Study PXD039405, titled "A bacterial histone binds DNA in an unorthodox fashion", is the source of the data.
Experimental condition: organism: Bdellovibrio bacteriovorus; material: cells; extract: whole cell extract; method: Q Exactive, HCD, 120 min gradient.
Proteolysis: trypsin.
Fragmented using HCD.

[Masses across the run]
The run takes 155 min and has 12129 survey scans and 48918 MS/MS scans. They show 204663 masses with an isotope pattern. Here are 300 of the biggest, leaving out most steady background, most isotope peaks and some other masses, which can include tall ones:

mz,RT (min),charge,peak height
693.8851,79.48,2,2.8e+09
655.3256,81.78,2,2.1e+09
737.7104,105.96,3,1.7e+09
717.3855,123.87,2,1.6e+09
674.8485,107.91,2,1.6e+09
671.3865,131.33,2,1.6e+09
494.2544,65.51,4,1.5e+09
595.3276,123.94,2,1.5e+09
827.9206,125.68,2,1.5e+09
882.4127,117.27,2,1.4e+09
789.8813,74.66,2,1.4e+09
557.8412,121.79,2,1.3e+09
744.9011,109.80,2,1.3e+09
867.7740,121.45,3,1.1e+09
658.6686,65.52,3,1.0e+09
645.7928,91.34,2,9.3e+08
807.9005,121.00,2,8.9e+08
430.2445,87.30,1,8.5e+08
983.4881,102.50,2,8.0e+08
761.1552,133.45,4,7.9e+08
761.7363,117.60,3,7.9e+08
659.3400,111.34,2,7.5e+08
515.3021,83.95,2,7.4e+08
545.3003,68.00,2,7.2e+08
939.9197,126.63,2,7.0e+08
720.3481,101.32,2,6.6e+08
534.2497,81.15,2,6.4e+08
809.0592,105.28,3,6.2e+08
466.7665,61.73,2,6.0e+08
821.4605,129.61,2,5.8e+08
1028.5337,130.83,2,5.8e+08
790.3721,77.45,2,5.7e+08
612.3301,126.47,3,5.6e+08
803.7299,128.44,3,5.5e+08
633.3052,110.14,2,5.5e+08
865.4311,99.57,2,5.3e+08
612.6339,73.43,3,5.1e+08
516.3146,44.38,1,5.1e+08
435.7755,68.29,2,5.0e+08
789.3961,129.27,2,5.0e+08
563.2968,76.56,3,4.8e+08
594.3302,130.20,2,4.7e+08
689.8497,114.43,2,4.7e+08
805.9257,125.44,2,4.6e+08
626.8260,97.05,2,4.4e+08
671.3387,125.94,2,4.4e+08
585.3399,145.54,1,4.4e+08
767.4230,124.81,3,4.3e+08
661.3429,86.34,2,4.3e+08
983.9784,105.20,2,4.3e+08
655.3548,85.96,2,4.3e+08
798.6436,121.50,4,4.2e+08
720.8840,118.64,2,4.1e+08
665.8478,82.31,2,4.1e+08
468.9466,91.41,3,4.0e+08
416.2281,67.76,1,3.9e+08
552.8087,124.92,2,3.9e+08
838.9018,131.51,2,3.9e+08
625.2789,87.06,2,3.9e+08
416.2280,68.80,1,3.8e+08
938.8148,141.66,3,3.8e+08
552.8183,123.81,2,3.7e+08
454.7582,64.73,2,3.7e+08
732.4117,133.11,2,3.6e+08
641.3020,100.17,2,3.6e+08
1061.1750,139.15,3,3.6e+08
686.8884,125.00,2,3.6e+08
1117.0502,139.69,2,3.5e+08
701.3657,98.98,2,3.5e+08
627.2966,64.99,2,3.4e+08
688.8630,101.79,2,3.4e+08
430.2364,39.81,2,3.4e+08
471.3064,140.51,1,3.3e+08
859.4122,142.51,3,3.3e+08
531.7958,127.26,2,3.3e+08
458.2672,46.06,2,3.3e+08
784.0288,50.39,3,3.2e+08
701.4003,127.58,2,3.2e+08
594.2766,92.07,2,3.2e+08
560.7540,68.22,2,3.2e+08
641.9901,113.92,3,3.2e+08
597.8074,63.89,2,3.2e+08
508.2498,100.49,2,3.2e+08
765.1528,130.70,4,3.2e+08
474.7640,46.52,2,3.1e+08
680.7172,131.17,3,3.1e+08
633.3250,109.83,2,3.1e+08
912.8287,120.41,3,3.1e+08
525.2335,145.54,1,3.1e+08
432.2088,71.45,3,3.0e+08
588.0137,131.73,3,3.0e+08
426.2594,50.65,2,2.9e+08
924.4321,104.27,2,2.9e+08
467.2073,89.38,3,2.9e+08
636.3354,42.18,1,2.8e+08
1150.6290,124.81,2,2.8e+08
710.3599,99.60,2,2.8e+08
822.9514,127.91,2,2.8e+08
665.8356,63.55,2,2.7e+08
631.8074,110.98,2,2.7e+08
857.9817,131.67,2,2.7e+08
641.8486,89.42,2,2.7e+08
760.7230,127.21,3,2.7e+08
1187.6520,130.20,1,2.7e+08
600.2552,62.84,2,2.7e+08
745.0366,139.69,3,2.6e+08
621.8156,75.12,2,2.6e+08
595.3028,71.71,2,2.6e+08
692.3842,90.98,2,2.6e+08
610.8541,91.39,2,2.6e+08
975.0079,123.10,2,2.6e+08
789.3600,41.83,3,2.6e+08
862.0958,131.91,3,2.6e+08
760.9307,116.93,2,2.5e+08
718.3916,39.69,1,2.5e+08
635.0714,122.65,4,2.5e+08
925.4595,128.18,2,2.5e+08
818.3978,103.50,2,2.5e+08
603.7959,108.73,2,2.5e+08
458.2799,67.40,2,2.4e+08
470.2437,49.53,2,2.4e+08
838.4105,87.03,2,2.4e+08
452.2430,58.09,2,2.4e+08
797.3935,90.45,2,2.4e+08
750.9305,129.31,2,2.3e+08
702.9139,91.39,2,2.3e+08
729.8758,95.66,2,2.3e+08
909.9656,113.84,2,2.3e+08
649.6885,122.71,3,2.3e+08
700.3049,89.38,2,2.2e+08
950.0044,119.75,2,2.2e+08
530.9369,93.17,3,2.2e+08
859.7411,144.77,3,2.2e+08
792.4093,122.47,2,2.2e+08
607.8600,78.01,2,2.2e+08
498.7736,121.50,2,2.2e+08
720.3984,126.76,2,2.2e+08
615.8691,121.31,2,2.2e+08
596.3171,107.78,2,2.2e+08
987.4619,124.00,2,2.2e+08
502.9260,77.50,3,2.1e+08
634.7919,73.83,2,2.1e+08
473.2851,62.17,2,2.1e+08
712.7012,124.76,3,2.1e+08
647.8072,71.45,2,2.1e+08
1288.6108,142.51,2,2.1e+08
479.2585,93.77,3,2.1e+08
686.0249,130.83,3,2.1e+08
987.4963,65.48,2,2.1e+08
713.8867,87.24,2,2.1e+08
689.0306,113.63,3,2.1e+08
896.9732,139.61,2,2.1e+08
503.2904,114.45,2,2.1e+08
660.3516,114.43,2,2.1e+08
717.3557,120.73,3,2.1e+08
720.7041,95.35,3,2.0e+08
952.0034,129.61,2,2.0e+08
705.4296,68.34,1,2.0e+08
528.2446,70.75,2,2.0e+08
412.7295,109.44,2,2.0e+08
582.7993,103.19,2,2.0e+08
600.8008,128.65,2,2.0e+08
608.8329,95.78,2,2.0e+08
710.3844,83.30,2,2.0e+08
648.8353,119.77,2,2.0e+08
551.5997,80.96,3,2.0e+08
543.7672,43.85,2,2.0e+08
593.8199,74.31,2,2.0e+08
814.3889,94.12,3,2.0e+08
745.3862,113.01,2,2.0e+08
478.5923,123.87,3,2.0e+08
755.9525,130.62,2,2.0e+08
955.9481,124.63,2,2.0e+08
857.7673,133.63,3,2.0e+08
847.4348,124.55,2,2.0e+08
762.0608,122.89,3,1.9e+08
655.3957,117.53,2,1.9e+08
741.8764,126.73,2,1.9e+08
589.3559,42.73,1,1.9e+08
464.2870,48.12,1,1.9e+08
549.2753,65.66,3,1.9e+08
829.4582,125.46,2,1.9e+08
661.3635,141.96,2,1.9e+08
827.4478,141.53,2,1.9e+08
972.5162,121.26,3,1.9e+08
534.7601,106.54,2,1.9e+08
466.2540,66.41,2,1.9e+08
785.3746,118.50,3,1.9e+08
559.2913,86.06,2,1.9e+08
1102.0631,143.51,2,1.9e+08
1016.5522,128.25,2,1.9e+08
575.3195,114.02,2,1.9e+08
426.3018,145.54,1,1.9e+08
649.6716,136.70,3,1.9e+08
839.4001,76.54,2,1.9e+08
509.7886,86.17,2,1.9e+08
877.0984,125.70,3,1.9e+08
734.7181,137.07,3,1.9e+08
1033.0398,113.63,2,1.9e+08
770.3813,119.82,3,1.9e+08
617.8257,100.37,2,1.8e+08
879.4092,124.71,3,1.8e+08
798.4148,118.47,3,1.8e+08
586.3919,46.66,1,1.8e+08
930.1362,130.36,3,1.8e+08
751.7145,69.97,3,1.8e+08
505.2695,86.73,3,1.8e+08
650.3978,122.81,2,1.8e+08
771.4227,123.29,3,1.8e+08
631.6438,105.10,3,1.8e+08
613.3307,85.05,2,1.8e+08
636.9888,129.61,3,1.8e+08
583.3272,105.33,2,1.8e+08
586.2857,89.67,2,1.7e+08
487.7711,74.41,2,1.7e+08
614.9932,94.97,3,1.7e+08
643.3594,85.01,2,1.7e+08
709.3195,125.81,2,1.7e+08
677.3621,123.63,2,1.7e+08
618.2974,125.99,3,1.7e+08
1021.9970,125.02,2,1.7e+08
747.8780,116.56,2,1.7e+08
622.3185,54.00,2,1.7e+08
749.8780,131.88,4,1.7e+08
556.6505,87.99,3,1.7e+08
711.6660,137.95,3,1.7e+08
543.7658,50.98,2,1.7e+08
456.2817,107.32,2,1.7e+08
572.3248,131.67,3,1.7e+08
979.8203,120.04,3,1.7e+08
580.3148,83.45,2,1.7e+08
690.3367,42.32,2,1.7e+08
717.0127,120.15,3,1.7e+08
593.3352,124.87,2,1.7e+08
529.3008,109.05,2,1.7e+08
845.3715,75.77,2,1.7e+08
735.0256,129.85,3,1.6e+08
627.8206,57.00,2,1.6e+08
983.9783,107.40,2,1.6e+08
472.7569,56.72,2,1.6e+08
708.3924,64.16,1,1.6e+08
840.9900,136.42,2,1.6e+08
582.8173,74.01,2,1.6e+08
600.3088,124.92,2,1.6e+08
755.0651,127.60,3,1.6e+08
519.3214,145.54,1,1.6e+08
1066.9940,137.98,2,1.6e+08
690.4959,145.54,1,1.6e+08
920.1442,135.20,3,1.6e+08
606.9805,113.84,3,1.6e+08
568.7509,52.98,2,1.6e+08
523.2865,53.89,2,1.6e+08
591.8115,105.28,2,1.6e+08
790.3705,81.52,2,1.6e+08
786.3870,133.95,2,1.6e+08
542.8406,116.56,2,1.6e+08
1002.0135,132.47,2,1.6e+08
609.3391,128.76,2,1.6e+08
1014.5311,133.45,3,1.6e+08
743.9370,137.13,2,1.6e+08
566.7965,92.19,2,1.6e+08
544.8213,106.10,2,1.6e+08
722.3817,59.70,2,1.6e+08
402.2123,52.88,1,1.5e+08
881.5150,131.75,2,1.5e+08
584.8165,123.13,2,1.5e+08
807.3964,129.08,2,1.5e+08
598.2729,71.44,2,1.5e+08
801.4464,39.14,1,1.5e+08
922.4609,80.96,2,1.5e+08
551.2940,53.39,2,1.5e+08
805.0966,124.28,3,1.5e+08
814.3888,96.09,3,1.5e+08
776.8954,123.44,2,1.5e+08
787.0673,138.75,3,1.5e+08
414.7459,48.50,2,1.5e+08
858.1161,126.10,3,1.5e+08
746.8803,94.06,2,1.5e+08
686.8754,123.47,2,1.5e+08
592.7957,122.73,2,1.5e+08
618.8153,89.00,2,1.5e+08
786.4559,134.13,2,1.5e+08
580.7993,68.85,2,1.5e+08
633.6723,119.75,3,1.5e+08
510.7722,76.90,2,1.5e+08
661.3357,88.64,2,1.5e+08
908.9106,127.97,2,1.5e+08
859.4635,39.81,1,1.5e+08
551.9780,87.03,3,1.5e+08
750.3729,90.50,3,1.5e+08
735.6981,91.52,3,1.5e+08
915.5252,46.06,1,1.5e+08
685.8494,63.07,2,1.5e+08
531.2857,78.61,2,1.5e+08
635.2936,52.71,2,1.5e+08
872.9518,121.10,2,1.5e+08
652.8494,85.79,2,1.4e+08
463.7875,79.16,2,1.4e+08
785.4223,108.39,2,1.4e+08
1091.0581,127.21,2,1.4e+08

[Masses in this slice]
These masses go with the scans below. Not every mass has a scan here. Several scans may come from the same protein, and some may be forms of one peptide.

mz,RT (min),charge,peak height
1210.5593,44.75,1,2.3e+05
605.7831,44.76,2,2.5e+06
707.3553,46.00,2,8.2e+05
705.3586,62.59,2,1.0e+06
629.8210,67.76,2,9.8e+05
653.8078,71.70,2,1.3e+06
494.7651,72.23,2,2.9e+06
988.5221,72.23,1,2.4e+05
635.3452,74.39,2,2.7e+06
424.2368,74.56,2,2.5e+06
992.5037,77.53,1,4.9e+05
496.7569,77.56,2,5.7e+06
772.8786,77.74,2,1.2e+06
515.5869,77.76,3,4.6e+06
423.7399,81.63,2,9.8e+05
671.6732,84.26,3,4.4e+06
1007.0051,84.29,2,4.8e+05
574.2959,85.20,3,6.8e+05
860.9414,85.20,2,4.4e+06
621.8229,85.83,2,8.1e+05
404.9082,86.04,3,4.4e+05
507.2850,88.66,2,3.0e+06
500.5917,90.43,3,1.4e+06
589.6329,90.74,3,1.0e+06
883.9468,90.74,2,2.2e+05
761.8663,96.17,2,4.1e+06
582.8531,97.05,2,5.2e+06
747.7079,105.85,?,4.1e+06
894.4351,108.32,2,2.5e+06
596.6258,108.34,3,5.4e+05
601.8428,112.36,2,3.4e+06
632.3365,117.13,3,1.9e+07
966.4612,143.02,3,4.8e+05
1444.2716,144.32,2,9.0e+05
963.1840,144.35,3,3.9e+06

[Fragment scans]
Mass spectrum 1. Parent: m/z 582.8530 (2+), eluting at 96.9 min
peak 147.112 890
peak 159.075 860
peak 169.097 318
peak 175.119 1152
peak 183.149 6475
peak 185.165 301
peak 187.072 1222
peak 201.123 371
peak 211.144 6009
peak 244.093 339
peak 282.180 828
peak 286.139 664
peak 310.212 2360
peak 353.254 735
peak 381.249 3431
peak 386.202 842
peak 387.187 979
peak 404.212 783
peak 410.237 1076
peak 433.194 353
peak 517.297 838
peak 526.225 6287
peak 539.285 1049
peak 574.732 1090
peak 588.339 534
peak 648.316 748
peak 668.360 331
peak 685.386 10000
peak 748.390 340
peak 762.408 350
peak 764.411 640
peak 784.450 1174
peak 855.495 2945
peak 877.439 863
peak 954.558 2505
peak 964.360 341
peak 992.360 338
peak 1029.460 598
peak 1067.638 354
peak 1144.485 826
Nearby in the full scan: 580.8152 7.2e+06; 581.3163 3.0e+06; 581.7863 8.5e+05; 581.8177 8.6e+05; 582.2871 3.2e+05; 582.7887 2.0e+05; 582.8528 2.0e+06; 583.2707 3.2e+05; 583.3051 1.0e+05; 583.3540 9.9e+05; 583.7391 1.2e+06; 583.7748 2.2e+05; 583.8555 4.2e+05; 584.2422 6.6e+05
What each peak is: y(1)+ +K at 147.112; y(3)+ +QE at 404.212; y(4)+ +L at 517.297; y(5)+ +A at 588.339; y(6)+ +P at 685.386; y(7)+ +V at 784.450; y(8)+ +A at 855.495; y(9)+ +V at 954.558; y(10)+ +L at 1067.638; b(2)+ +PL at 211.144; b(3)+ +V at 310.212; b(4)+ +A at 381.249; y(3)-H2O+ at 386.202; y(3)-NH3+ at 387.187; y(6)-NH3+ at 668.360; a(2)+ at 183.149; a(4)+ at 353.254; int. PA at 169.097; int. PAL at 282.180; int. PALQ at 410.237; int. PALQE at 539.285
Best hit: PLVAVPALQEK
Confidence: almost certain

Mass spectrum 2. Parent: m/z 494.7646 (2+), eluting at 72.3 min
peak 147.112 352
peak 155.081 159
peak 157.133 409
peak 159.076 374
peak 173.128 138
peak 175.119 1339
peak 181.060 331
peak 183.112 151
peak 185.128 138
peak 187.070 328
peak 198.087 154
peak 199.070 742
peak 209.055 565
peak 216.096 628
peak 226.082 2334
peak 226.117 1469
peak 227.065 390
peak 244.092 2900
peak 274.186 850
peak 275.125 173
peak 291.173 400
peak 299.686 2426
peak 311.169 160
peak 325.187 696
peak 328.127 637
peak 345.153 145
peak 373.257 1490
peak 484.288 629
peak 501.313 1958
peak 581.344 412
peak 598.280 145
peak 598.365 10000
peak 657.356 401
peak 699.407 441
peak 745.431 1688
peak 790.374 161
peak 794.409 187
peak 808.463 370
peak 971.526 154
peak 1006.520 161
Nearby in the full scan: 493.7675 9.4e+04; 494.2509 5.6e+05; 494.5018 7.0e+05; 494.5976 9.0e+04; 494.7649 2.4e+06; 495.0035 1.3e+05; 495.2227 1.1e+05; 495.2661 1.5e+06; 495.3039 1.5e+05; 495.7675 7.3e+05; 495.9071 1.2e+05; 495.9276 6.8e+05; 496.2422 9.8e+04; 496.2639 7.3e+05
What each peak is: y(1)+ +R at 175.119; y(2)+ +V at 274.186; y(3)+ +V at 373.257; y(4)+ +Q at 501.313; y(5)+ +P at 598.365; y(5)++ at 299.686; y(6)+ +F at 745.431; b(2)+ +EN at 244.092; y(4)-NH3+ at 484.288; y(5)-NH3+ at 581.344; y(5)-NH3++ at 291.173; b(2)-H2O+ at 226.082; b(2)-NH3+ at 227.065; a(2)+ at 216.096; int. PQ at 226.117; int. PQV at 325.187
Best hit: ENFPQVVR
Confidence: almost certain

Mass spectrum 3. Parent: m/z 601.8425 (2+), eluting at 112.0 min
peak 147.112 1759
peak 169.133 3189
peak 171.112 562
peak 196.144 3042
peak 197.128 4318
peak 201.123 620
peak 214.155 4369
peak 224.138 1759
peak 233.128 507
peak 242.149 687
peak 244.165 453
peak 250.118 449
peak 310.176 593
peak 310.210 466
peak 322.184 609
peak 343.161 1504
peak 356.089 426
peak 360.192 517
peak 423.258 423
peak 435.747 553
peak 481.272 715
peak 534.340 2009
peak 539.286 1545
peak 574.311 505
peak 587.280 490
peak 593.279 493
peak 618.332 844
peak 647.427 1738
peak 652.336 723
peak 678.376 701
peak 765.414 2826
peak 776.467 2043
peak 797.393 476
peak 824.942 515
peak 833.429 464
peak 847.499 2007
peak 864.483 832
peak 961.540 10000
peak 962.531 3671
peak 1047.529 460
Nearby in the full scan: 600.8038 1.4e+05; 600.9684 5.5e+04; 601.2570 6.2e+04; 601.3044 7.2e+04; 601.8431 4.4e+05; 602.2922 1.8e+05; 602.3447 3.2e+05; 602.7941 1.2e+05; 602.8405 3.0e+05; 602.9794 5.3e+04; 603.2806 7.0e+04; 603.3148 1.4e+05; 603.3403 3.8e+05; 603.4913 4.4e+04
What each peak is: y(1)+ +K at 147.112; y(2)+ +Y at 310.176; y(3)+ +L at 423.258; y(5)+ +ND at 652.336; y(6)+ +L at 765.414; y(7)+ +V at 864.483; y(8)+ +P at 961.540; y(8)++ at 481.272; b(2)+ +QL at 242.149; b(2)-H2O+ at 224.138; a(2)+ at 214.155; int. PV-CO at 169.133; int. PV at 197.128; int. LPV at 310.210; int. LND at 343.161; int. PVLND at 539.286
Best hit: QLPVLNDLYK
Confidence: almost certain

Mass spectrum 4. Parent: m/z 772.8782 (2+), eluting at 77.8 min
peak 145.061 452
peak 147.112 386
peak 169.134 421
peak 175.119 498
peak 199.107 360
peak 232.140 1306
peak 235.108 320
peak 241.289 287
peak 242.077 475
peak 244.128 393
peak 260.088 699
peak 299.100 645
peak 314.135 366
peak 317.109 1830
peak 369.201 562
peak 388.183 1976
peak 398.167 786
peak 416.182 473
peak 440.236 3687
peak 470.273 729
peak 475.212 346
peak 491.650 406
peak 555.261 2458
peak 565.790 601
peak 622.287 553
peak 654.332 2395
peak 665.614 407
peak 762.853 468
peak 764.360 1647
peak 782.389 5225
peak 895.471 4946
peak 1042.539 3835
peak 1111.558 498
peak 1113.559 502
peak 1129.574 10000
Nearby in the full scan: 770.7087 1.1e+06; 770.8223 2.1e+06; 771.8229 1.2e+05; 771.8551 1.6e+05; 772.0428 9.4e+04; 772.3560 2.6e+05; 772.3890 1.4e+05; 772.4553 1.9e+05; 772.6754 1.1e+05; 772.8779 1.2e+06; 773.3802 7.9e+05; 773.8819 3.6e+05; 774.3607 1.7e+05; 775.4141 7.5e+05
What each peak is: y(1)+ +R at 175.119; y(2)+ +G at 232.140; y(3)+ +H at 369.201; y(4)+ +A at 440.236; y(5)+ +D at 555.261; y(6)+ +V at 654.332; y(7)+ +Q at 782.389; y(8)+ +I at 895.471; y(9)+ +F at 1042.539; y(10)+ +S at 1129.574; b(2)+ +GS at 145.061; b(3)+ +D at 260.088; b(4)+ +G at 317.109; b(5)+ +V at 416.182; y(10)-H2O+ at 1111.558; b(3)-H2O+ at 242.077; b(4)-H2O+ at 299.100; b(5)-H2O+ at 398.167; a(5)+ at 388.183; precursor-NH3++ at 764.360; int. SF at 235.108; int. GVS at 244.128
Best hit: GSDGVSFIQVDAHGR
Confidence: almost certain

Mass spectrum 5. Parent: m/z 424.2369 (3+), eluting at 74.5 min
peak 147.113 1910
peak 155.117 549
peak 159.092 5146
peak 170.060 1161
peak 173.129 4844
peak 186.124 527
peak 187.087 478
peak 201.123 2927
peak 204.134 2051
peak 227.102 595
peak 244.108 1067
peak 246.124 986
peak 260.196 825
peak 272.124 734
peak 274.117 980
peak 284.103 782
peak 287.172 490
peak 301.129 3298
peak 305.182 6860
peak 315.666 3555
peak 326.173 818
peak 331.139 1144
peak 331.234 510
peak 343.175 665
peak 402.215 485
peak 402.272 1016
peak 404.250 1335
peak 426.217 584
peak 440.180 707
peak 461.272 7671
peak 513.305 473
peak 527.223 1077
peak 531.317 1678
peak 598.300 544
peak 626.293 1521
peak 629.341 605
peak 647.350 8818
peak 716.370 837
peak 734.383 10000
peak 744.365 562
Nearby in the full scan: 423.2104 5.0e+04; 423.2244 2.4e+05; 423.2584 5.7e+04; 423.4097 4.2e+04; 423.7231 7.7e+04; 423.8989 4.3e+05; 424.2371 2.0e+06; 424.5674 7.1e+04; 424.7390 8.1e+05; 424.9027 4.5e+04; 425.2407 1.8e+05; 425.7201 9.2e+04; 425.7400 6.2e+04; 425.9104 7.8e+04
What each peak is: y(1)+ +K at 147.113; y(2)+ +L at 260.196; y(3)+ +A at 331.234; y(4)+ +A at 402.272; y(5)+ +E at 531.317; b(2)+ +YH at 301.129; b(4)+ +PE at 527.223; b(5)+ +V at 626.293; y(5)-H2O+ at 513.305; a(5)+ at 598.300
Best hit: YHPEVIEAALK as its M+1 isotope
Confidence: highly likely

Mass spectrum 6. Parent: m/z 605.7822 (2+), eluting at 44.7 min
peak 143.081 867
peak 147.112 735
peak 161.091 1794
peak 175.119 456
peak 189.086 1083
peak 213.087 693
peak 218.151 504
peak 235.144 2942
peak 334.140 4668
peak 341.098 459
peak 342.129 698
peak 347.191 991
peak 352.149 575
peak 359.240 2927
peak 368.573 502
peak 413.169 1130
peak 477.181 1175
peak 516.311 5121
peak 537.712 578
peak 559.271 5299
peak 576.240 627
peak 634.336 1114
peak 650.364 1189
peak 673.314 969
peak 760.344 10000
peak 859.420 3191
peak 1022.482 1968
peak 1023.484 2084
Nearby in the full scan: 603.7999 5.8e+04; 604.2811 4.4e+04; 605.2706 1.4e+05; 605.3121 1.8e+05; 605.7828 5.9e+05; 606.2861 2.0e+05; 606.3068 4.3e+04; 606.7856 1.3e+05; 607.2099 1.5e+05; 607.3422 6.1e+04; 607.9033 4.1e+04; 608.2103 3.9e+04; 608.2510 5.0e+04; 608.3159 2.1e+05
What each peak is: y(1)+ +K at 147.112; y(2)+ +A at 218.151; y(3)+ +E at 347.191; y(5)+ +PD at 559.271; y(6)+ +N at 673.314; y(7)+ +S at 760.344; y(8)+ +V at 859.420; y(9)+ +Y at 1022.482; b(2)+ +ST at 189.086; b(3)+ +Y at 352.149; b(3)-H2O+ at 334.140; a(2)+ at 161.091; int. PD at 213.087; int. PDE at 342.129; y(9)+ 13C at 1023.484
Best hit: STYVSNPDEAK
Confidence: almost certain

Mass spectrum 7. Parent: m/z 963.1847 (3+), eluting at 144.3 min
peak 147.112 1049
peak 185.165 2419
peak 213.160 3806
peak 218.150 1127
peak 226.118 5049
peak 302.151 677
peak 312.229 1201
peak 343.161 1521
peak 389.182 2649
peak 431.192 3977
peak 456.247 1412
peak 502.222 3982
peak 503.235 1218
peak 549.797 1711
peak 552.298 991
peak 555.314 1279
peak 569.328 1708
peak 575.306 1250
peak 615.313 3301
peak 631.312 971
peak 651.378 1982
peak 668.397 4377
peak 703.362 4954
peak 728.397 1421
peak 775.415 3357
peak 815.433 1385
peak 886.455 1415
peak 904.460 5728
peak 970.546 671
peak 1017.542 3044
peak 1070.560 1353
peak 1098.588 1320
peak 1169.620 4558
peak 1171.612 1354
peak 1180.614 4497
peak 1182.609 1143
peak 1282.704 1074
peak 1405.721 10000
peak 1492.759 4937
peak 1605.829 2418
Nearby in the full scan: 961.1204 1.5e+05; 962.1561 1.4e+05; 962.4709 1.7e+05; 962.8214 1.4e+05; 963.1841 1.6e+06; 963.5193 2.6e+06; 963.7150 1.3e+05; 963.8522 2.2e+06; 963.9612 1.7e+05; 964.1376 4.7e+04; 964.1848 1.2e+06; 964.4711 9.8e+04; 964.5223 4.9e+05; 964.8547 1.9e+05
What each peak is: y(1)+ +K at 147.112; y(2)+ +A at 218.150; y(5)+ +DEL at 575.306; y(7)+ +SL at 775.415; y(8)+ +E at 904.460; y(9)+ +I at 1017.542; y(10)+ +Y at 1180.614; y(12)+ +PQ at 1405.721; y(12)++ at 703.362; y(13)+ +S at 1492.759; y(14)+ +L at 1605.829; b(2)+ +VL at 213.160; b(3)+ +V at 312.229; b(5)+ +EN at 555.314; b(6)+ +L at 668.397; b(10)+ at 1098.588; b(11)+ +A at 1169.620; b(12)+ +I at 1282.704; y(8)-H2O+ at 886.455; b(6)-NH3+ at 651.378; a(2)+ at 185.165; int. PQ at 226.118; int. PGF at 302.151; int. VEN at 343.161; int. PQY at 389.182; int. PGFE at 431.192; int. LVEN at 456.247; int. PGFEAI at 615.313; int. PQYIE at 631.312
Best hit: VLVENLPGFEAILSPQYIESLDELAK
Confidence: almost certain

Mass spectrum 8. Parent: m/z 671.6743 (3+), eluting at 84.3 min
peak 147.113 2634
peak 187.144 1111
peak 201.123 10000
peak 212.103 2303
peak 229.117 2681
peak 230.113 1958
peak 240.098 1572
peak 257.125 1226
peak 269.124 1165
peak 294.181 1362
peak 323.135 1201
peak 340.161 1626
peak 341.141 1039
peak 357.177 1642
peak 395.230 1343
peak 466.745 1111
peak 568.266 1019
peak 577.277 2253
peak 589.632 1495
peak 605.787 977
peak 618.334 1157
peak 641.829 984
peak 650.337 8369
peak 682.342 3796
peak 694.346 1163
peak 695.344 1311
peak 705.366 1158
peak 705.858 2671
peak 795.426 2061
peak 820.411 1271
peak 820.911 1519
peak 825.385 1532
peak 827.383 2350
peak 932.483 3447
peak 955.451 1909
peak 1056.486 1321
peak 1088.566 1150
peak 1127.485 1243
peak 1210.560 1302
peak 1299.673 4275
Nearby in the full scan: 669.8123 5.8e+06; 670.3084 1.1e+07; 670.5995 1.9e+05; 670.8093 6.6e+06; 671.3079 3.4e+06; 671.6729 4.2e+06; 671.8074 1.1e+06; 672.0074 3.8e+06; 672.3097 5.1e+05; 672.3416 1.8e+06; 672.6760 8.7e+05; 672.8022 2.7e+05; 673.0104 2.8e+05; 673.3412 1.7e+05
What each peak is: y(1)+ +K at 147.113; y(2)+ +F at 294.181; y(3)+ +T at 395.230; y(6)+ +SAE at 682.342; y(7)+ +I at 795.426; y(8)+ +H at 932.483; y(8)++ at 466.745; y(10)+ +GV at 1088.566; y(12)+ +PN at 1299.673; y(12)++ at 650.337; b(2)+ +DL at 229.117; b(3)+ +Q at 357.177; y(12)-NH3++ at 641.829; y(13)-H2O++ at 705.366; y(13)-NH3++ at 705.858; y(15)-NH3++ at 820.411; b(5)-H2O+ at 568.266; a(2)+ at 201.123; int. PN at 212.103; int. QT at 230.113; int. QQ at 257.125; int. PNG at 269.124; int. QPN at 340.161; int. PNGVHI at 618.334; y(15)-NH3++ 13C at 820.911
Best hit: DLQQTQPNGVHISAETFK
Confidence: almost certain

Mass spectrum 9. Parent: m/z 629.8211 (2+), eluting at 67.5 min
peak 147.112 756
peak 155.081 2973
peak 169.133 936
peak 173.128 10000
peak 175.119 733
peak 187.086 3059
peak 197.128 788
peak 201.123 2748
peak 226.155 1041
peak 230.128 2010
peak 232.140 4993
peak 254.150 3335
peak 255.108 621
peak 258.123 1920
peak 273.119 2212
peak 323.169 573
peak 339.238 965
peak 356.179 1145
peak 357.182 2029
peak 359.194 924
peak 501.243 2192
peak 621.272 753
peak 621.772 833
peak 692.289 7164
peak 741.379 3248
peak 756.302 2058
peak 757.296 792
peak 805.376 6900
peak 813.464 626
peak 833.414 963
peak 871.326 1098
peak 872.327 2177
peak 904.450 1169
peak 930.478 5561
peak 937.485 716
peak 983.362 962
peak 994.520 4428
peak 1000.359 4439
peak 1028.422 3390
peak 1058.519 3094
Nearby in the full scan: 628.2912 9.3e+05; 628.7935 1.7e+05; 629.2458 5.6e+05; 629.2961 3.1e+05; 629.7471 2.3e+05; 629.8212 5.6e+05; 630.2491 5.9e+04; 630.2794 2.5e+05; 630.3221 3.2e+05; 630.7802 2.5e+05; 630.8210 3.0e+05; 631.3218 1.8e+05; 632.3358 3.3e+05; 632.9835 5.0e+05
What each peak is: y(1)+ +K at 147.112; y(3)+ +PD at 359.194; y(6)+ +GM[Oxidation]E at 692.289; y(7)+ +L at 805.376; y(8)+ +V at 904.450; y(9)++ +P at 501.243; y(10)+ +G at 1058.519; b(2)+ +TV at 201.123; y(7)-CH4SO+ at 741.379; y(10)-CH4SO+ at 994.520; a(2)+ at 173.128; int. VGP at 254.150
Best hit: TVGPVLGM[Oxidation]EPDK
Confidence: almost certain

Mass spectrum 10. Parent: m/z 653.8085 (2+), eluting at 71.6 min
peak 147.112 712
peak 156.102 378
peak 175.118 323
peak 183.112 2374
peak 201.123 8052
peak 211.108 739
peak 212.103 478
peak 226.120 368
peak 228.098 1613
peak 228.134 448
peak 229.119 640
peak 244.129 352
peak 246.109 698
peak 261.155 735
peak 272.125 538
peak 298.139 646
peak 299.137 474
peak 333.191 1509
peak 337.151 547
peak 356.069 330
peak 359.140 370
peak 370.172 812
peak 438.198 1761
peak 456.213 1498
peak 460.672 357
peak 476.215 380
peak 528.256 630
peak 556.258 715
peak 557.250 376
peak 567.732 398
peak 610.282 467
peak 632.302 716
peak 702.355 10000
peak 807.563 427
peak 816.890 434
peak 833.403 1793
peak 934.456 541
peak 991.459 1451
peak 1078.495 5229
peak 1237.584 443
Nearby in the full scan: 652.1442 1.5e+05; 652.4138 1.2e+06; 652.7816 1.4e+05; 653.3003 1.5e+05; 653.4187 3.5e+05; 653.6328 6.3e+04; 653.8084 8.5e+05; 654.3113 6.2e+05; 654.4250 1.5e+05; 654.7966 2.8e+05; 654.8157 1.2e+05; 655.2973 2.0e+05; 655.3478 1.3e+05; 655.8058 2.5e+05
What each peak is: y(1)+ +K at 147.112; y(2)+ +W at 333.191; y(6)+ at 702.355; y(7)+ +M at 833.403; y(8)+ +T at 934.456; y(9)+ +G at 991.459; y(10)+ +S at 1078.495; b(2)+ +EV at 229.119; b(2)-H2O+ at 211.108; b(3)-H2O+ at 298.139; b(5)-H2O+ at 456.213; a(2)+ at 201.123; int. PN at 212.103; int. VSG-H2O at 226.120; int. SGT-H2O at 228.098; int. VSG at 244.129; int. SGT at 246.109; int. PNSA at 370.172
Best hit: EVSGTMPNSAWK
Confidence: almost certain

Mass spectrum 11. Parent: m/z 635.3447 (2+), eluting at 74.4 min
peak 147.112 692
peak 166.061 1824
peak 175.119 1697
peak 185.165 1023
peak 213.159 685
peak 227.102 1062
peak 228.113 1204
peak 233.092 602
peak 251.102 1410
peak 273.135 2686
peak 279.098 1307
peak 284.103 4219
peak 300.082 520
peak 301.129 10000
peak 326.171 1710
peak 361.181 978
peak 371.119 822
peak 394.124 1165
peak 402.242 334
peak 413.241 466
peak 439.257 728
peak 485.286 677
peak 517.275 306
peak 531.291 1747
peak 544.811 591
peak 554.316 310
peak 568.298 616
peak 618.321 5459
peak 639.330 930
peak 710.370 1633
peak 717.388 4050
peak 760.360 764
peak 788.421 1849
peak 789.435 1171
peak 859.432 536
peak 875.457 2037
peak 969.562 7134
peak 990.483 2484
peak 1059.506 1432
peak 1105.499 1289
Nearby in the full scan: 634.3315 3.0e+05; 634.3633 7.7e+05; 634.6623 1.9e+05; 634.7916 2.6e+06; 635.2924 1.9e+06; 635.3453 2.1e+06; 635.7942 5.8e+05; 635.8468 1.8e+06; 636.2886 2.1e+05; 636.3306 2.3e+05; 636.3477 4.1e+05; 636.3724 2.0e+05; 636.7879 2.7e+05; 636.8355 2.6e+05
What each peak is: y(1)+ +K at 147.112; y(9)+ at 969.562; y(9)++ at 485.286; b(2)+ +YH at 301.129; y(10)-H2O++ at 544.811; b(6)-H2O++ at 361.181; a(2)+ at 273.135; int. PEV at 326.171; int. VIEA at 413.241; int. PEVI at 439.257; int. PEVIE at 568.298; int. PEVIEA at 639.330
Best hit: YHPEVIEAALK
Confidence: about even
Probably mixed in: YDDSAVSGIADR, 2+, precursor 634.79. Ions: y(1)+ at 175.119; b(2)+ at 279.098; b(3)+ at 394.124; y(5)+ at 531.291; y(6)+ at 618.321; y(7)+ at 717.388; y(8)+ at 788.421; y(9)+ at 875.457; y(10)+ at 990.483

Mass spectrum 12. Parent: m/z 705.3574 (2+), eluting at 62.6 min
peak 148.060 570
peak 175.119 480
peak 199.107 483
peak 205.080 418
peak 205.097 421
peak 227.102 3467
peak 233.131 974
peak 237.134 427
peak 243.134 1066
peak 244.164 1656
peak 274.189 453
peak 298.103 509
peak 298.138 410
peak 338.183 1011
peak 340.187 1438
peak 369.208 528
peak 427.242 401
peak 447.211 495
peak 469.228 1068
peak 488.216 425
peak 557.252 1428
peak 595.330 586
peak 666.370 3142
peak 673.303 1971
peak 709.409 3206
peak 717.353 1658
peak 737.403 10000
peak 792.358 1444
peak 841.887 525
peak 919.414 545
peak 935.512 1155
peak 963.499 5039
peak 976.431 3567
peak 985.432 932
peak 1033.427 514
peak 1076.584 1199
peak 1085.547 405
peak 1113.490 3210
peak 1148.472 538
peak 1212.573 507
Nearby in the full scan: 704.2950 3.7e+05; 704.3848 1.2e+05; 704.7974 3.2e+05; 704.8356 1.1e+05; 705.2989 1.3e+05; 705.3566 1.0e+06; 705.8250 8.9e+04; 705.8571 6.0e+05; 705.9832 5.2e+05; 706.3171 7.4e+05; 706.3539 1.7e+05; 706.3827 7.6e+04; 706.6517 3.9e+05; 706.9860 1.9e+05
What each peak is: y(1)+ +E at 148.060; y(2)+ +G at 205.080; y(4)+ +IE at 447.211; y(6)+ +PE at 673.303; b(4)+ at 427.242; b(6)+ +PA at 595.330; b(7)+ +A at 666.370; b(8)+ +A at 737.403; b(8)++ at 369.208; b(10)+ +PE at 963.499; b(11)+ +I at 1076.584; a(8)+ at 709.409; int. PE-CO at 199.107; int. PE at 227.102; int. EI at 243.134; int. APE at 298.138; int. PEI at 340.187; int. PEIE at 469.228
Best hit: RAQAPAAAPEIEGE
Confidence: almost certain

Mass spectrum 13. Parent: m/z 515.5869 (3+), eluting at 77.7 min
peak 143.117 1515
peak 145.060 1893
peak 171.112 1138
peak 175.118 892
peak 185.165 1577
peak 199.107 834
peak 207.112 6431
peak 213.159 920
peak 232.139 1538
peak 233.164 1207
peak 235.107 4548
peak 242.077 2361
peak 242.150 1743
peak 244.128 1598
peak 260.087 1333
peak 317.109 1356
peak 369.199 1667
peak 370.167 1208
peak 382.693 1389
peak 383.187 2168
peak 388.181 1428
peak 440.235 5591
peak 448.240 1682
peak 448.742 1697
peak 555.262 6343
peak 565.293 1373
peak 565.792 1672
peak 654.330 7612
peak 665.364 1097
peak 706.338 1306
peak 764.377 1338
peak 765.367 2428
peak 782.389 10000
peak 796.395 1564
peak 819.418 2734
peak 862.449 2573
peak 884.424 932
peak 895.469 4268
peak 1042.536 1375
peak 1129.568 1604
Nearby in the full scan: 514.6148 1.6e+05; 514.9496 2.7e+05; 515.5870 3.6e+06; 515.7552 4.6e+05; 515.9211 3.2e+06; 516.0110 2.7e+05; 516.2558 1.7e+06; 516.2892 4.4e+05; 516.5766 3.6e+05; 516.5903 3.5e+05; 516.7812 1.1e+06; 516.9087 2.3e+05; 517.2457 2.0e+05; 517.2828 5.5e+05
The same neutral mass as scan 4, in a different charge state and at about the same time. Recurring here: that scan's y(3)+, y(4)+, y(5)+, y(6)+, y(7)+, y(8)+, y(9)+ and y(10)+.
What each peak is: y(1)+ +R at 175.118; y(2)+ +G at 232.139; y(3)+ +H at 369.199; y(4)+ +A at 440.235; y(5)+ +D at 555.262; y(6)+ +V at 654.330; y(7)+ +Q at 782.389; y(8)+ +I at 895.469; y(8)++ at 448.240; y(9)+ +F at 1042.536; y(10)+ +S at 1129.568; y(10)++ at 565.293; b(2)+ +GS at 145.060; b(3)+ +D at 260.087; b(4)+ +G at 317.109; y(7)-H2O+ at 764.377; y(7)-NH3+ at 765.367; y(7)-H2O++ at 382.693; y(7)-NH3++ at 383.187; b(3)-H2O+ at 242.077; int. SF-CO at 207.112; int. SF at 235.107; int. IQ at 242.150; int. GVS at 244.128; y(8)++ 13C at 448.742; y(10)++ 13C at 565.792
Best hit: GSDGVSFIQVDAHGR
Confidence: almost certain

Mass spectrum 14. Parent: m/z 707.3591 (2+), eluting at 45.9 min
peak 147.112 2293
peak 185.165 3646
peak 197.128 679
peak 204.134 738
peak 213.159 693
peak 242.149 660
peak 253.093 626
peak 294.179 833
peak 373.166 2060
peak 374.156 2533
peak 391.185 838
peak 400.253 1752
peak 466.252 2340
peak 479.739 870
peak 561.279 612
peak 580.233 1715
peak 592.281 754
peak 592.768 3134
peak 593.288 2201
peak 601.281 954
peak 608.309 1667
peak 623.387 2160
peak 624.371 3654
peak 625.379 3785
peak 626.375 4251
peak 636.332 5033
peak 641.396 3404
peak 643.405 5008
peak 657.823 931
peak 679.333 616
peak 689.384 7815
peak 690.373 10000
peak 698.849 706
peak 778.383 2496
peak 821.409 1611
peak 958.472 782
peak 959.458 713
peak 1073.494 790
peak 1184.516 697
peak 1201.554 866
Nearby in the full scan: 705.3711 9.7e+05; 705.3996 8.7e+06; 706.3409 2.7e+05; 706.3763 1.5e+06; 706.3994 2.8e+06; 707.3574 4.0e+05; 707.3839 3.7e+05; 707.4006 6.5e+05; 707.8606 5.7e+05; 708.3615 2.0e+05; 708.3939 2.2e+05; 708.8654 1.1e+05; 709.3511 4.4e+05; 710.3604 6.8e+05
What each peak is: y(1)+ +K at 147.112; y(2)+ +F at 294.179; y(6)+ at 636.332; y(8)+ +NA at 821.409; y(9)+ +H at 958.472; y(9)++ at 479.739; y(10)+ +D at 1073.494; y(11)+ +Q at 1201.554; y(11)++ at 601.281; y(12)++ +I at 657.823; b(2)+ +VI at 213.159; b(7)+ at 778.383; y(11)-H2O++ at 592.281; y(11)-NH3++ at 592.768; a(2)+ at 185.165; precursor-NH3++ at 698.849
Best hit: VIQDHNAPGSTFK
Confidence: almost certain

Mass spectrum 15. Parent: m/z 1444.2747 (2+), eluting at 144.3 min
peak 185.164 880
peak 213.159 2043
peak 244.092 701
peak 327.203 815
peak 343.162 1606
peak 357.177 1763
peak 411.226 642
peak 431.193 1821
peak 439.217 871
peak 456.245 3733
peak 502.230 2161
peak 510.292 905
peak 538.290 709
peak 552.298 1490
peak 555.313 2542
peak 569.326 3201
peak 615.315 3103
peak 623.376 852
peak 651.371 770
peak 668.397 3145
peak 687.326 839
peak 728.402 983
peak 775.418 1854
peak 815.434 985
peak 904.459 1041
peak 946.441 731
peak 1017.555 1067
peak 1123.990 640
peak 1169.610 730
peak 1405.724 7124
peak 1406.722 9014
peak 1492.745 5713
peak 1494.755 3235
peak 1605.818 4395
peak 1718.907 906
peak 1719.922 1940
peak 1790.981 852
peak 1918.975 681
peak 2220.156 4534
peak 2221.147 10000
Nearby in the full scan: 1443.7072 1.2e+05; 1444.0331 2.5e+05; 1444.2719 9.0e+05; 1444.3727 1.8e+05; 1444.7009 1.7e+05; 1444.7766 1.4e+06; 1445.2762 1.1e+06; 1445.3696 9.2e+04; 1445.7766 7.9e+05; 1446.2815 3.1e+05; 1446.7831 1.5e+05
The same neutral mass as scan 7, at another charge and at about the same time. Shared peaks include that scan's b(6)+, b(11)+, y(7)+, y(8)+, y(9)+, y(12)+, y(13)+ and y(14)+.
What each peak is: y(7)+ at 775.418; y(8)+ +E at 904.459; y(9)+ +I at 1017.555; y(12)+ +PQY at 1405.724; y(13)+ +S at 1492.745; y(14)+ +L at 1605.818; y(15)+ +I at 1718.907; y(17)+ +EA at 1918.975; y(20)+ +PGF at 2220.156; b(2)+ +VL at 213.159; b(5)+ +VEN at 555.313; b(6)+ +L at 668.397; b(11)+ at 1169.610; b(5)-NH3+ at 538.290; b(6)-NH3+ at 651.371; a(2)+ at 185.164; int. EN at 244.092; int. VEN at 343.162; int. ENL at 357.177; int. PGFE at 431.193; int. LVEN at 456.245; int. PGFEA at 502.230; int. PGFEAI at 615.315; y(12)+ 13C at 1406.722; y(20)+ 13C at 2221.147
Best hit: VLVENLPGFEAILSPQYIESLDELAK
Confidence: highly likely

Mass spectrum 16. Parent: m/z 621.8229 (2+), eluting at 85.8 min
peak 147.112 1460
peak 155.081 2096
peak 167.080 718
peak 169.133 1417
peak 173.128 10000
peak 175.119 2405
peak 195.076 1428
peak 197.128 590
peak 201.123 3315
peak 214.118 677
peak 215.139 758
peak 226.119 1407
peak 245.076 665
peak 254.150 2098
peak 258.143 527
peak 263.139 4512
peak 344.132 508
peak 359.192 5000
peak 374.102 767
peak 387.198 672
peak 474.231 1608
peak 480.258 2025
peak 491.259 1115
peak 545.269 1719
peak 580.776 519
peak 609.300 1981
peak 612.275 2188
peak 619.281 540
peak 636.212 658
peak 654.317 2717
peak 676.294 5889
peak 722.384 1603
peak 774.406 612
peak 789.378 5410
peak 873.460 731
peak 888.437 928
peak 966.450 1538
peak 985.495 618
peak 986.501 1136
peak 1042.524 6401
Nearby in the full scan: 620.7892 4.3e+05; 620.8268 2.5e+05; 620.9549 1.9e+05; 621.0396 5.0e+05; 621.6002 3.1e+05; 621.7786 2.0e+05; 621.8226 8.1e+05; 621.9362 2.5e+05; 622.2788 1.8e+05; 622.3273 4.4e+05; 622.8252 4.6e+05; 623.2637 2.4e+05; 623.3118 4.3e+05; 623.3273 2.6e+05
Relative to scan 9, the neutral mass is about 16.00 Da lighter. The peaks in common include that scan's b(2)+, y(1)+ and y(3)+. Moved by the same mass: scan 9's y(6)+ to 676.294, y(7)+ to 789.378, y(8)+ to 888.437, y(10)+ to 1042.524.
What each peak is: y(1)+ +K at 147.112; y(3)+ +PD at 359.192; y(5)+ +ME at 619.281; y(6)+ +G at 676.294; y(7)+ +L at 789.378; y(8)+ +V at 888.437; y(9)+ +P at 985.495; y(10)+ +G at 1042.524; b(2)+ +TV at 201.123; b(3)+ +G at 258.143; a(2)+ at 173.128; int. GP at 155.081; int. PV-CO at 169.133; int. PV at 197.128; int. VGP at 254.150
Best hit: TVGPVLGMEPDK
Confidence: almost certain

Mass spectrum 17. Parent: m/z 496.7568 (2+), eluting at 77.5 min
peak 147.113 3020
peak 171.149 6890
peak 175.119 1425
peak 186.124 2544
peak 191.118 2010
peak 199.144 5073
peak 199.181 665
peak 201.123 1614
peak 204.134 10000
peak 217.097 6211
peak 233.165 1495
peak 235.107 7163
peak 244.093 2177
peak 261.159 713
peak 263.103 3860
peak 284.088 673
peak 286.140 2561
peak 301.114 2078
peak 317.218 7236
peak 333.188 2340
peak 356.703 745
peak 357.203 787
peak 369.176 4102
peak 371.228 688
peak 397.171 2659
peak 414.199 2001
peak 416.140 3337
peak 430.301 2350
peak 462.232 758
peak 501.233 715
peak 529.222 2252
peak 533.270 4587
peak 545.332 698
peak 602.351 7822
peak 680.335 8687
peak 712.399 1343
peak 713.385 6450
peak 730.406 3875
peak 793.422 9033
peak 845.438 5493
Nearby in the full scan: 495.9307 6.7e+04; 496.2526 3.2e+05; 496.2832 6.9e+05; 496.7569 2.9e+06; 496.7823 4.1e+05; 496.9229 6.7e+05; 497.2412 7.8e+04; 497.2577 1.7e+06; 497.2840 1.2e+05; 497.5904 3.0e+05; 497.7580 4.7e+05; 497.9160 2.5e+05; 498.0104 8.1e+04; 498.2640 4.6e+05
What each peak is: y(1)+ +K at 147.113; y(2)+ +G at 204.134; y(3)+ +I at 317.218; y(4)+ +I at 430.301; y(5)+ +D at 545.332; y(6)+ +G at 602.351; y(7)+ +Q at 730.406; y(8)+ +D at 845.438; b(2)+ +FD at 263.103; y(2)-H2O+ at 186.124; y(7)-H2O+ at 712.399; y(7)-NH3+ at 713.385; y(7)-H2O++ at 356.703; a(2)+ at 235.107; int. DQ at 244.093; int. GDI at 286.140; int. DQG at 301.114; int. QGDI at 414.199; int. DQGD at 416.140
Best hit: FDQGDIIGK
Confidence: almost certain
Probably mixed in: VVIFAEGTR, 2+, precursor 496.28. Ions: y(1)+ at 175.119; b(2)+ at 199.144; y(3)+ at 333.188; y(4)+ at 462.232; y(5)+ at 533.270; y(6)+ at 680.335; y(7)+ at 793.422

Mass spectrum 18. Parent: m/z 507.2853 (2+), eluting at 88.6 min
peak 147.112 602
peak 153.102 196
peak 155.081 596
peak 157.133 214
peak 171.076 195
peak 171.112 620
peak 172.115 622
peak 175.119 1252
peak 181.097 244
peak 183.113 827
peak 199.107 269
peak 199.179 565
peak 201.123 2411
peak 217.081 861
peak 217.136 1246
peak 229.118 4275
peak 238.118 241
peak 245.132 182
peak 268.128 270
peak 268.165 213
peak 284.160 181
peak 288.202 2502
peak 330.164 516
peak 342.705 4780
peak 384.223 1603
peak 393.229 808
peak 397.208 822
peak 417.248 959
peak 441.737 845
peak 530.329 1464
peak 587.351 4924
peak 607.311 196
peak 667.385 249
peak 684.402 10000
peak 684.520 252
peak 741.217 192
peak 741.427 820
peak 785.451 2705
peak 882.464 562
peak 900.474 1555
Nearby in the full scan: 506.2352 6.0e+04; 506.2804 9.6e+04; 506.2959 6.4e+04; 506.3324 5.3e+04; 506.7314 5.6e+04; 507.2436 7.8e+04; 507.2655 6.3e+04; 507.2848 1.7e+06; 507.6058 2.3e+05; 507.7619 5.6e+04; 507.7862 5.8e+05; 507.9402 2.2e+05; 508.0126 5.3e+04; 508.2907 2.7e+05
What each peak is: y(1)+ +R at 175.119; y(2)+ +I at 288.202; y(3)+ +E at 417.248; y(4)+ +L at 530.329; y(5)+ +G at 587.351; y(6)+ +P at 684.402; y(6)++ at 342.705; y(7)+ +T at 785.451; y(7)++ at 393.229; y(8)+ +D at 900.474; b(2)+ +LD at 229.118; b(3)+ +T at 330.164; y(7)-H2O++ at 384.223; y(8)-H2O+ at 882.464; y(8)-H2O++ at 441.737; a(2)+ at 201.123; int. PG at 155.081; int. GL at 171.112; int. TP-H2O at 181.097; int. TP at 199.107; int. DT at 217.081; int. PGL at 268.165; int. PGLE at 397.208
Best hit: LDTPGLEIR
Confidence: almost certain

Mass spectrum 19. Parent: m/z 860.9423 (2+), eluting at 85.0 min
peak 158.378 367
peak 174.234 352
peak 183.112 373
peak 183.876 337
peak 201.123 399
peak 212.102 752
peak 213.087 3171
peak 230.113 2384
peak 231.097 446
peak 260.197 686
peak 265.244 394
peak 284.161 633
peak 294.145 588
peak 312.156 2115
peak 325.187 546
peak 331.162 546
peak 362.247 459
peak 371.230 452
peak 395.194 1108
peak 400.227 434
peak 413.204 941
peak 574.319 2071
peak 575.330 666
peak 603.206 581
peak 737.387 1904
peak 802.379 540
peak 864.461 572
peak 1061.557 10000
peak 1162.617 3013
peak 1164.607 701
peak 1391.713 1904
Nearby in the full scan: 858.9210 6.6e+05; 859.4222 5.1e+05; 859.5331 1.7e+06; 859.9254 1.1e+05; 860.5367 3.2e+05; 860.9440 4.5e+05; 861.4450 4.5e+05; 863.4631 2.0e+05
What each peak is: y(2)+ +IK at 260.197; y(5)+ +GEQ at 574.319; y(6)+ +Y at 737.387; y(9)+ +PNI at 1061.557; y(10)+ +T at 1162.617; y(12)+ +TQ at 1391.713; b(2)+ +ET at 231.097; y(3)-NH3+ at 371.230; b(2)-H2O+ at 213.087; b(3)-H2O+ at 312.156; b(4)-H2O+ at 413.204; int. TV-H2O at 183.112; int. TV at 201.123; int. PN at 212.102; int. TQ at 230.113; int. PNI at 325.187; int. TQT at 331.162
Best hit: ETVTQTPNIYGEQIK
Confidence: almost certain

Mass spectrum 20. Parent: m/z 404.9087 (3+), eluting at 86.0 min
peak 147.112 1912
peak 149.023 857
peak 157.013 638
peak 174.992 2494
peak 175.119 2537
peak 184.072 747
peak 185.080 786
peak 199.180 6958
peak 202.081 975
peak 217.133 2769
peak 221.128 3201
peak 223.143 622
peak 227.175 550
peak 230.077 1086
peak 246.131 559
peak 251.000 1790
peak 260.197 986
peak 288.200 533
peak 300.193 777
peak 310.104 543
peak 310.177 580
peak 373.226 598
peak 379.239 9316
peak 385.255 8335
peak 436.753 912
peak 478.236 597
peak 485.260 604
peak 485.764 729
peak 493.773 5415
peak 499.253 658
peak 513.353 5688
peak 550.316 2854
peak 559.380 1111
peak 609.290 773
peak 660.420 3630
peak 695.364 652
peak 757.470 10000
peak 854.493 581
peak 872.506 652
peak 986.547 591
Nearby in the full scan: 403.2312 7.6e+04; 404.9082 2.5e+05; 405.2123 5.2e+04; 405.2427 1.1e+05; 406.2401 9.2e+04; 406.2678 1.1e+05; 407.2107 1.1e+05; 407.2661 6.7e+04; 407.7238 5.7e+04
What each peak is: y(1)+ +R at 175.119; y(2)+ +L at 288.200; y(3)+ +P at 385.255; y(4)+ +K at 513.353; y(5)+ +F at 660.420; y(6)+ +P at 757.470; y(6)++ at 379.239; y(7)+ +D at 872.506; y(7)++ at 436.753; y(8)+ +N at 986.547; y(8)++ at 493.773; y(9)++ +I at 550.316; b(2)+ +LI at 227.175; y(7)-H2O+ at 854.493; y(8)-NH3++ at 485.260; a(2)+ at 199.180; int. ND-CO at 202.081; int. ND at 230.077; int. PFK at 373.226; y(8)-NH3++ 13C at 485.764
Best hit: LINDPFKPLR
Confidence: almost certain

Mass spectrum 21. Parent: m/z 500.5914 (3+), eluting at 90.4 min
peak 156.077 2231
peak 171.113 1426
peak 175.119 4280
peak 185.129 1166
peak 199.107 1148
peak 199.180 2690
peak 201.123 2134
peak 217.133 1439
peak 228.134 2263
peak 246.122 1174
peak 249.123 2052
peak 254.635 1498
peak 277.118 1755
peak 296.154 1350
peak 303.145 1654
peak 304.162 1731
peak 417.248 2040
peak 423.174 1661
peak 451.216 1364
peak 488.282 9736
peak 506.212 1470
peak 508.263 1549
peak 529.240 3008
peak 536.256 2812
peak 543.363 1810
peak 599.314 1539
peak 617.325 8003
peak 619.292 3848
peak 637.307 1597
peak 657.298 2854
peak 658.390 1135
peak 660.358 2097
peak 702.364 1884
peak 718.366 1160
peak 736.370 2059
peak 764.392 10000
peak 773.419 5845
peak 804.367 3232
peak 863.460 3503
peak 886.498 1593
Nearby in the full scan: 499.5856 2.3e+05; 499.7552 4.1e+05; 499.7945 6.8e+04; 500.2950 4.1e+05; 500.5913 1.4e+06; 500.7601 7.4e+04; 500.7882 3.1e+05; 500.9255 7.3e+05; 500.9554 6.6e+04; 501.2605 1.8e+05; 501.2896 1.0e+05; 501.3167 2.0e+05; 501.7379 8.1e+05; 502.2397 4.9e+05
What each peak is: y(1)+ +R at 175.119; y(2)+ +E at 304.162; y(3)+ +L at 417.248; y(4)+ +A at 488.282; y(5)+ +E at 617.325; y(6)+ +F at 764.392; y(7)+ +V at 863.460; b(5)+ at 423.174; b(6)+ +I at 536.256; b(7)+ +T at 637.307; b(8)+ +V at 736.370; y(5)-H2O+ at 599.314; b(7)-H2O+ at 619.292; b(8)-H2O+ at 718.366; a(6)+ at 508.263; int. AL at 185.129; int. TV at 201.123; int. NI at 228.134; int. FE-CO at 249.123; int. FE at 277.118
Best hit: GGHGNITVFEALER
Confidence: almost certain

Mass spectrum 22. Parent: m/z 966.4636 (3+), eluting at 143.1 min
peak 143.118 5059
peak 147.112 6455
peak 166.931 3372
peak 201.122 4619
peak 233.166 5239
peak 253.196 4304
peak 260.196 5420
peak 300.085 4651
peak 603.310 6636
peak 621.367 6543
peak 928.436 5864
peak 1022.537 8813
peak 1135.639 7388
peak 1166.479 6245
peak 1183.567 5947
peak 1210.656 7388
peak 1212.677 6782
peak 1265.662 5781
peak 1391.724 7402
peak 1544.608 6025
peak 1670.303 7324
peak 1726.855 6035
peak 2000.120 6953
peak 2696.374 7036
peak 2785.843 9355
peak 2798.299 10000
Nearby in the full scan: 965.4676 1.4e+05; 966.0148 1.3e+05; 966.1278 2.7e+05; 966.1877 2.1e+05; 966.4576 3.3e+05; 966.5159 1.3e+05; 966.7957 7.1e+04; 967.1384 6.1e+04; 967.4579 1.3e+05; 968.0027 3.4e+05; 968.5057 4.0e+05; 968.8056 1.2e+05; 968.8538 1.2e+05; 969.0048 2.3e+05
What each peak is: none made
Best hit: unknown

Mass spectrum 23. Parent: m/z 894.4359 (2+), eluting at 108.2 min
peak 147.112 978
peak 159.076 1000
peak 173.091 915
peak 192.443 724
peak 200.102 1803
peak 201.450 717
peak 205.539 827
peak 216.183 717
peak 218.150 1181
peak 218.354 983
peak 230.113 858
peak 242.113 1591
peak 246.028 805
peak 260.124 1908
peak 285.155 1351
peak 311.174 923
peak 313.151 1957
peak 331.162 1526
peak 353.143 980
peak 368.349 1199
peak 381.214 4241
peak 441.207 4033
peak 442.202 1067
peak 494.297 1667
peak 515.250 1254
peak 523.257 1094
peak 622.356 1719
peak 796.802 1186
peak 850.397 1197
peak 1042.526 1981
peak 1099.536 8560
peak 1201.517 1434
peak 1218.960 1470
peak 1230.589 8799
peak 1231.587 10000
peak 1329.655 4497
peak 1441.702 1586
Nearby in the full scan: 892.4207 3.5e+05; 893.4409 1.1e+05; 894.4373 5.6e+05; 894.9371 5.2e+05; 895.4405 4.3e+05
What each peak is: y(1)+ +K at 147.112; y(2)+ +A at 218.150; y(3)+ +Y at 381.214; y(4)+ +I at 494.297; y(5)+ +Q at 622.356; y(9)+ at 1042.526; y(10)+ +G at 1099.536; y(11)+ +M at 1230.589; y(12)+ +V at 1329.655; b(2)+ +TG at 159.076; b(3)+ +T at 260.124; b(4)+ +A at 331.162; b(3)-H2O+ at 242.113; b(4)-H2O+ at 313.151; b(5)-H2O+ at 441.207; int. TA at 173.091; int. AQ at 200.102; int. GTA at 230.113; y(11)+ 13C at 1231.587
Best hit: TGTAQVMGFSADQIYAK
Confidence: almost certain

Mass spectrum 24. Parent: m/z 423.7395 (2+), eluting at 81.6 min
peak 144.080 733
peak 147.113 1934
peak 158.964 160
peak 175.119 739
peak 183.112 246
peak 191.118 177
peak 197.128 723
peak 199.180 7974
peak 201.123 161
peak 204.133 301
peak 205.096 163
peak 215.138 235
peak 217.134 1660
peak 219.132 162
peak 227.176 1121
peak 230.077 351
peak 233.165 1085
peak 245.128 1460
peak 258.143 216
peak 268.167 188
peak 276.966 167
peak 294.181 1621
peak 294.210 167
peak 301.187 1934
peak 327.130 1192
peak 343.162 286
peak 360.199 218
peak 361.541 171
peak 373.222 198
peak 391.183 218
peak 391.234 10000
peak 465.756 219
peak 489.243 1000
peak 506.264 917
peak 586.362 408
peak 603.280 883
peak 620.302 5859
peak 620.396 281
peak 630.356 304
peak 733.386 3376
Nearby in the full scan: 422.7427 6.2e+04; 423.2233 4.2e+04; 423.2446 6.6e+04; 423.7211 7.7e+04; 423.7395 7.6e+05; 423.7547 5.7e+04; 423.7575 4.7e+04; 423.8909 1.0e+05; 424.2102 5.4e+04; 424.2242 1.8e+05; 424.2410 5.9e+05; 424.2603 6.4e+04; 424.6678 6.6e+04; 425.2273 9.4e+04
Relative to scan 20, this peptide measures about 366.24 Da lighter. Shared peaks include scan 20's b(2)+. Moved by the same mass: scan 20's y(4)+ to 147.113 (y(1)+ here), y(5)+ to 294.181 (y(2)+ here), y(6)+ to 391.234 (y(3)+ here), y(7)+ to 506.264 (y(4)+ here), y(8)+ to 620.302 (y(5)+ here).
What each peak is: y(1)+ +K at 147.113; y(2)+ +F at 294.181; y(3)+ +P at 391.234; y(4)+ +D at 506.264; y(5)+ +N at 620.302; y(6)+ +I at 733.386; b(2)+ +LI at 227.176; y(3)-H2O+ at 373.222; y(5)-NH3+ at 603.280; a(2)+ at 199.180; int. PF-CO at 217.134; int. ND at 230.077; int. PF at 245.128; int. NDP at 327.130; int. IND at 343.162
Best hit: LINDPFK
Confidence: almost certain

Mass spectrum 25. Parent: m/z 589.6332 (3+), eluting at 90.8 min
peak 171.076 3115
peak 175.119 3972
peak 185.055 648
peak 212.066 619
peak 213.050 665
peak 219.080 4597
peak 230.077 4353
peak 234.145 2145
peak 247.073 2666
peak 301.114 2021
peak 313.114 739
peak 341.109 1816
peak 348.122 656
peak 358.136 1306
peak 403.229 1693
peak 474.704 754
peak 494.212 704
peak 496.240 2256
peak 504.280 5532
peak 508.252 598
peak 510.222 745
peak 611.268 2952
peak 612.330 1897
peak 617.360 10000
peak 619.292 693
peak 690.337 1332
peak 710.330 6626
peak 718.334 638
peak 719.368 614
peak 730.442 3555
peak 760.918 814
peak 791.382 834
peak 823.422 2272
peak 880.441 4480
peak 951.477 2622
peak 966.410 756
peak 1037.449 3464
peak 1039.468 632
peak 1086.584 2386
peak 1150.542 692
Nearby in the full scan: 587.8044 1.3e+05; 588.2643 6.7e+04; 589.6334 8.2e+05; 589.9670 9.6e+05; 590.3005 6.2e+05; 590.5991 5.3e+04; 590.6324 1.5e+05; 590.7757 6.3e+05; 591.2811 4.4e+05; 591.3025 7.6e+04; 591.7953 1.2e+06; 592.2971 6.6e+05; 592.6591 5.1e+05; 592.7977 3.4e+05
What each peak is: y(1)+ +R at 175.119; y(3)+ +ID at 403.229; y(4)+ +T at 504.280; y(5)+ +L at 617.360; y(6)+ +I at 730.442; y(10)+ at 1086.584; y(11)++ +H at 612.330; y(14)++ +TPV at 760.918; b(2)+ +DM at 247.073; b(3)+ +T at 348.122; b(9)+ at 966.410; b(10)+ +A at 1037.449; b(11)+ +I at 1150.542; b(9)-H2O++ at 474.704; b(10)-H2O++ at 510.222; a(2)+ at 219.080; int. PVHGNN at 619.292
Best hit: DMTPVHGNNAILTIDR
Confidence: almost certain

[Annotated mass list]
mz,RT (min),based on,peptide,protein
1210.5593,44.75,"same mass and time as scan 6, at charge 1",STYVSNPDEAK,Penicillin-binding protein (Q6MKD9)
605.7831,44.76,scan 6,STYVSNPDEAK,Penicillin-binding protein (Q6MKD9)
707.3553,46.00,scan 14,VIQDHNAPGSTFK,Penicillin-binding protein (Q6MKD9)
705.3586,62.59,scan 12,RAQAPAAAPEIEGE,Penicillin-binding protein (Q6MKD9)
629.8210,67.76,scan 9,TVGPVLGM[Oxidation]EPDK,Penicillin-binding protein (Q6MKD9)
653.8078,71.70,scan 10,EVSGTMPNSAWK,Penicillin-binding protein (Q6MKD9)
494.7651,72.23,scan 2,ENFPQVVR,Penicillin-binding protein (Q6MKD9)
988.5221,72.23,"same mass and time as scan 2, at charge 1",ENFPQVVR,Penicillin-binding protein (Q6MKD9)
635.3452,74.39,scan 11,YHPEVIEAALK (uncertain),"Penicillin-binding protein (Q6MKD9), if the peptide is right"
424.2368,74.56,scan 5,YHPEVIEAALK as its M+1 isotope,Penicillin-binding protein (Q6MKD9)
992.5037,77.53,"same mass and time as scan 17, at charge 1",FDQGDIIGK,Penicillin-binding protein (Q6MKD9)
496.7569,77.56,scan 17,FDQGDIIGK,Penicillin-binding protein (Q6MKD9)
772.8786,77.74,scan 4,GSDGVSFIQVDAHGR,Penicillin-binding protein (Q6MKD9)
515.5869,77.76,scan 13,GSDGVSFIQVDAHGR,Penicillin-binding protein (Q6MKD9)
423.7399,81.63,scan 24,LINDPFK,Penicillin-binding protein (Q6MKD9)
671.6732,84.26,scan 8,DLQQTQPNGVHISAETFK,Penicillin-binding protein (Q6MKD9)
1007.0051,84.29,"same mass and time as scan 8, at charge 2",DLQQTQPNGVHISAETFK,Penicillin-binding protein (Q6MKD9)
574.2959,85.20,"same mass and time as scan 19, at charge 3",ETVTQTPNIYGEQIK,Penicillin-binding protein (Q6MKD9)
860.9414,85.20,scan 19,ETVTQTPNIYGEQIK,Penicillin-binding protein (Q6MKD9)
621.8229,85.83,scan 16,TVGPVLGMEPDK,Penicillin-binding protein (Q6MKD9)
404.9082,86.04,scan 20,LINDPFKPLR,Penicillin-binding protein (Q6MKD9)
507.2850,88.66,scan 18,LDTPGLEIR,Penicillin-binding protein (Q6MKD9)
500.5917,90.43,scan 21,GGHGNITVFEALER,Penicillin-binding protein (Q6MKD9)
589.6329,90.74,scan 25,DMTPVHGNNAILTIDR,Penicillin-binding protein (Q6MKD9)
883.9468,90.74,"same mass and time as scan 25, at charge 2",DMTPVHGNNAILTIDR,Penicillin-binding protein (Q6MKD9)
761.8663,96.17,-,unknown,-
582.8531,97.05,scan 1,PLVAVPALQEK,Penicillin-binding protein (Q6MKD9)
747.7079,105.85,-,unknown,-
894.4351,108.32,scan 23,TGTAQVMGFSADQIYAK,Penicillin-binding protein (Q6MKD9)
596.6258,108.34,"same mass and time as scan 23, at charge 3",TGTAQVMGFSADQIYAK,Penicillin-binding protein (Q6MKD9)
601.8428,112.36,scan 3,QLPVLNDLYK,Penicillin-binding protein (Q6MKD9)
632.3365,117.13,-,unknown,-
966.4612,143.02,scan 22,unknown,-
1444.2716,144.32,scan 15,VLVENLPGFEAILSPQYIESLDELAK,Penicillin-binding protein (Q6MKD9)
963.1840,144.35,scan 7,VLVENLPGFEAILSPQYIESLDELAK,Penicillin-binding protein (Q6MKD9)

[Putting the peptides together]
- Scans 1, 2, 3, 4, 5, 6, 7, 8, 9, 10, 12, 13, 14, 15, 16, 17, 18, 19, 20, 21, 23, 24 and 25: 20 peptides of Penicillin-binding protein (Bd2460, Q6MKD9). These scans cover residues 2-12, 75-112, 149-157, 184-193, 198-206, 219-264, 318-327, 330-353, 380-393, 431-442, 504-529, 560-576, 632-642 and 648-661 of its 661 residues. Scan 11 may belong here too.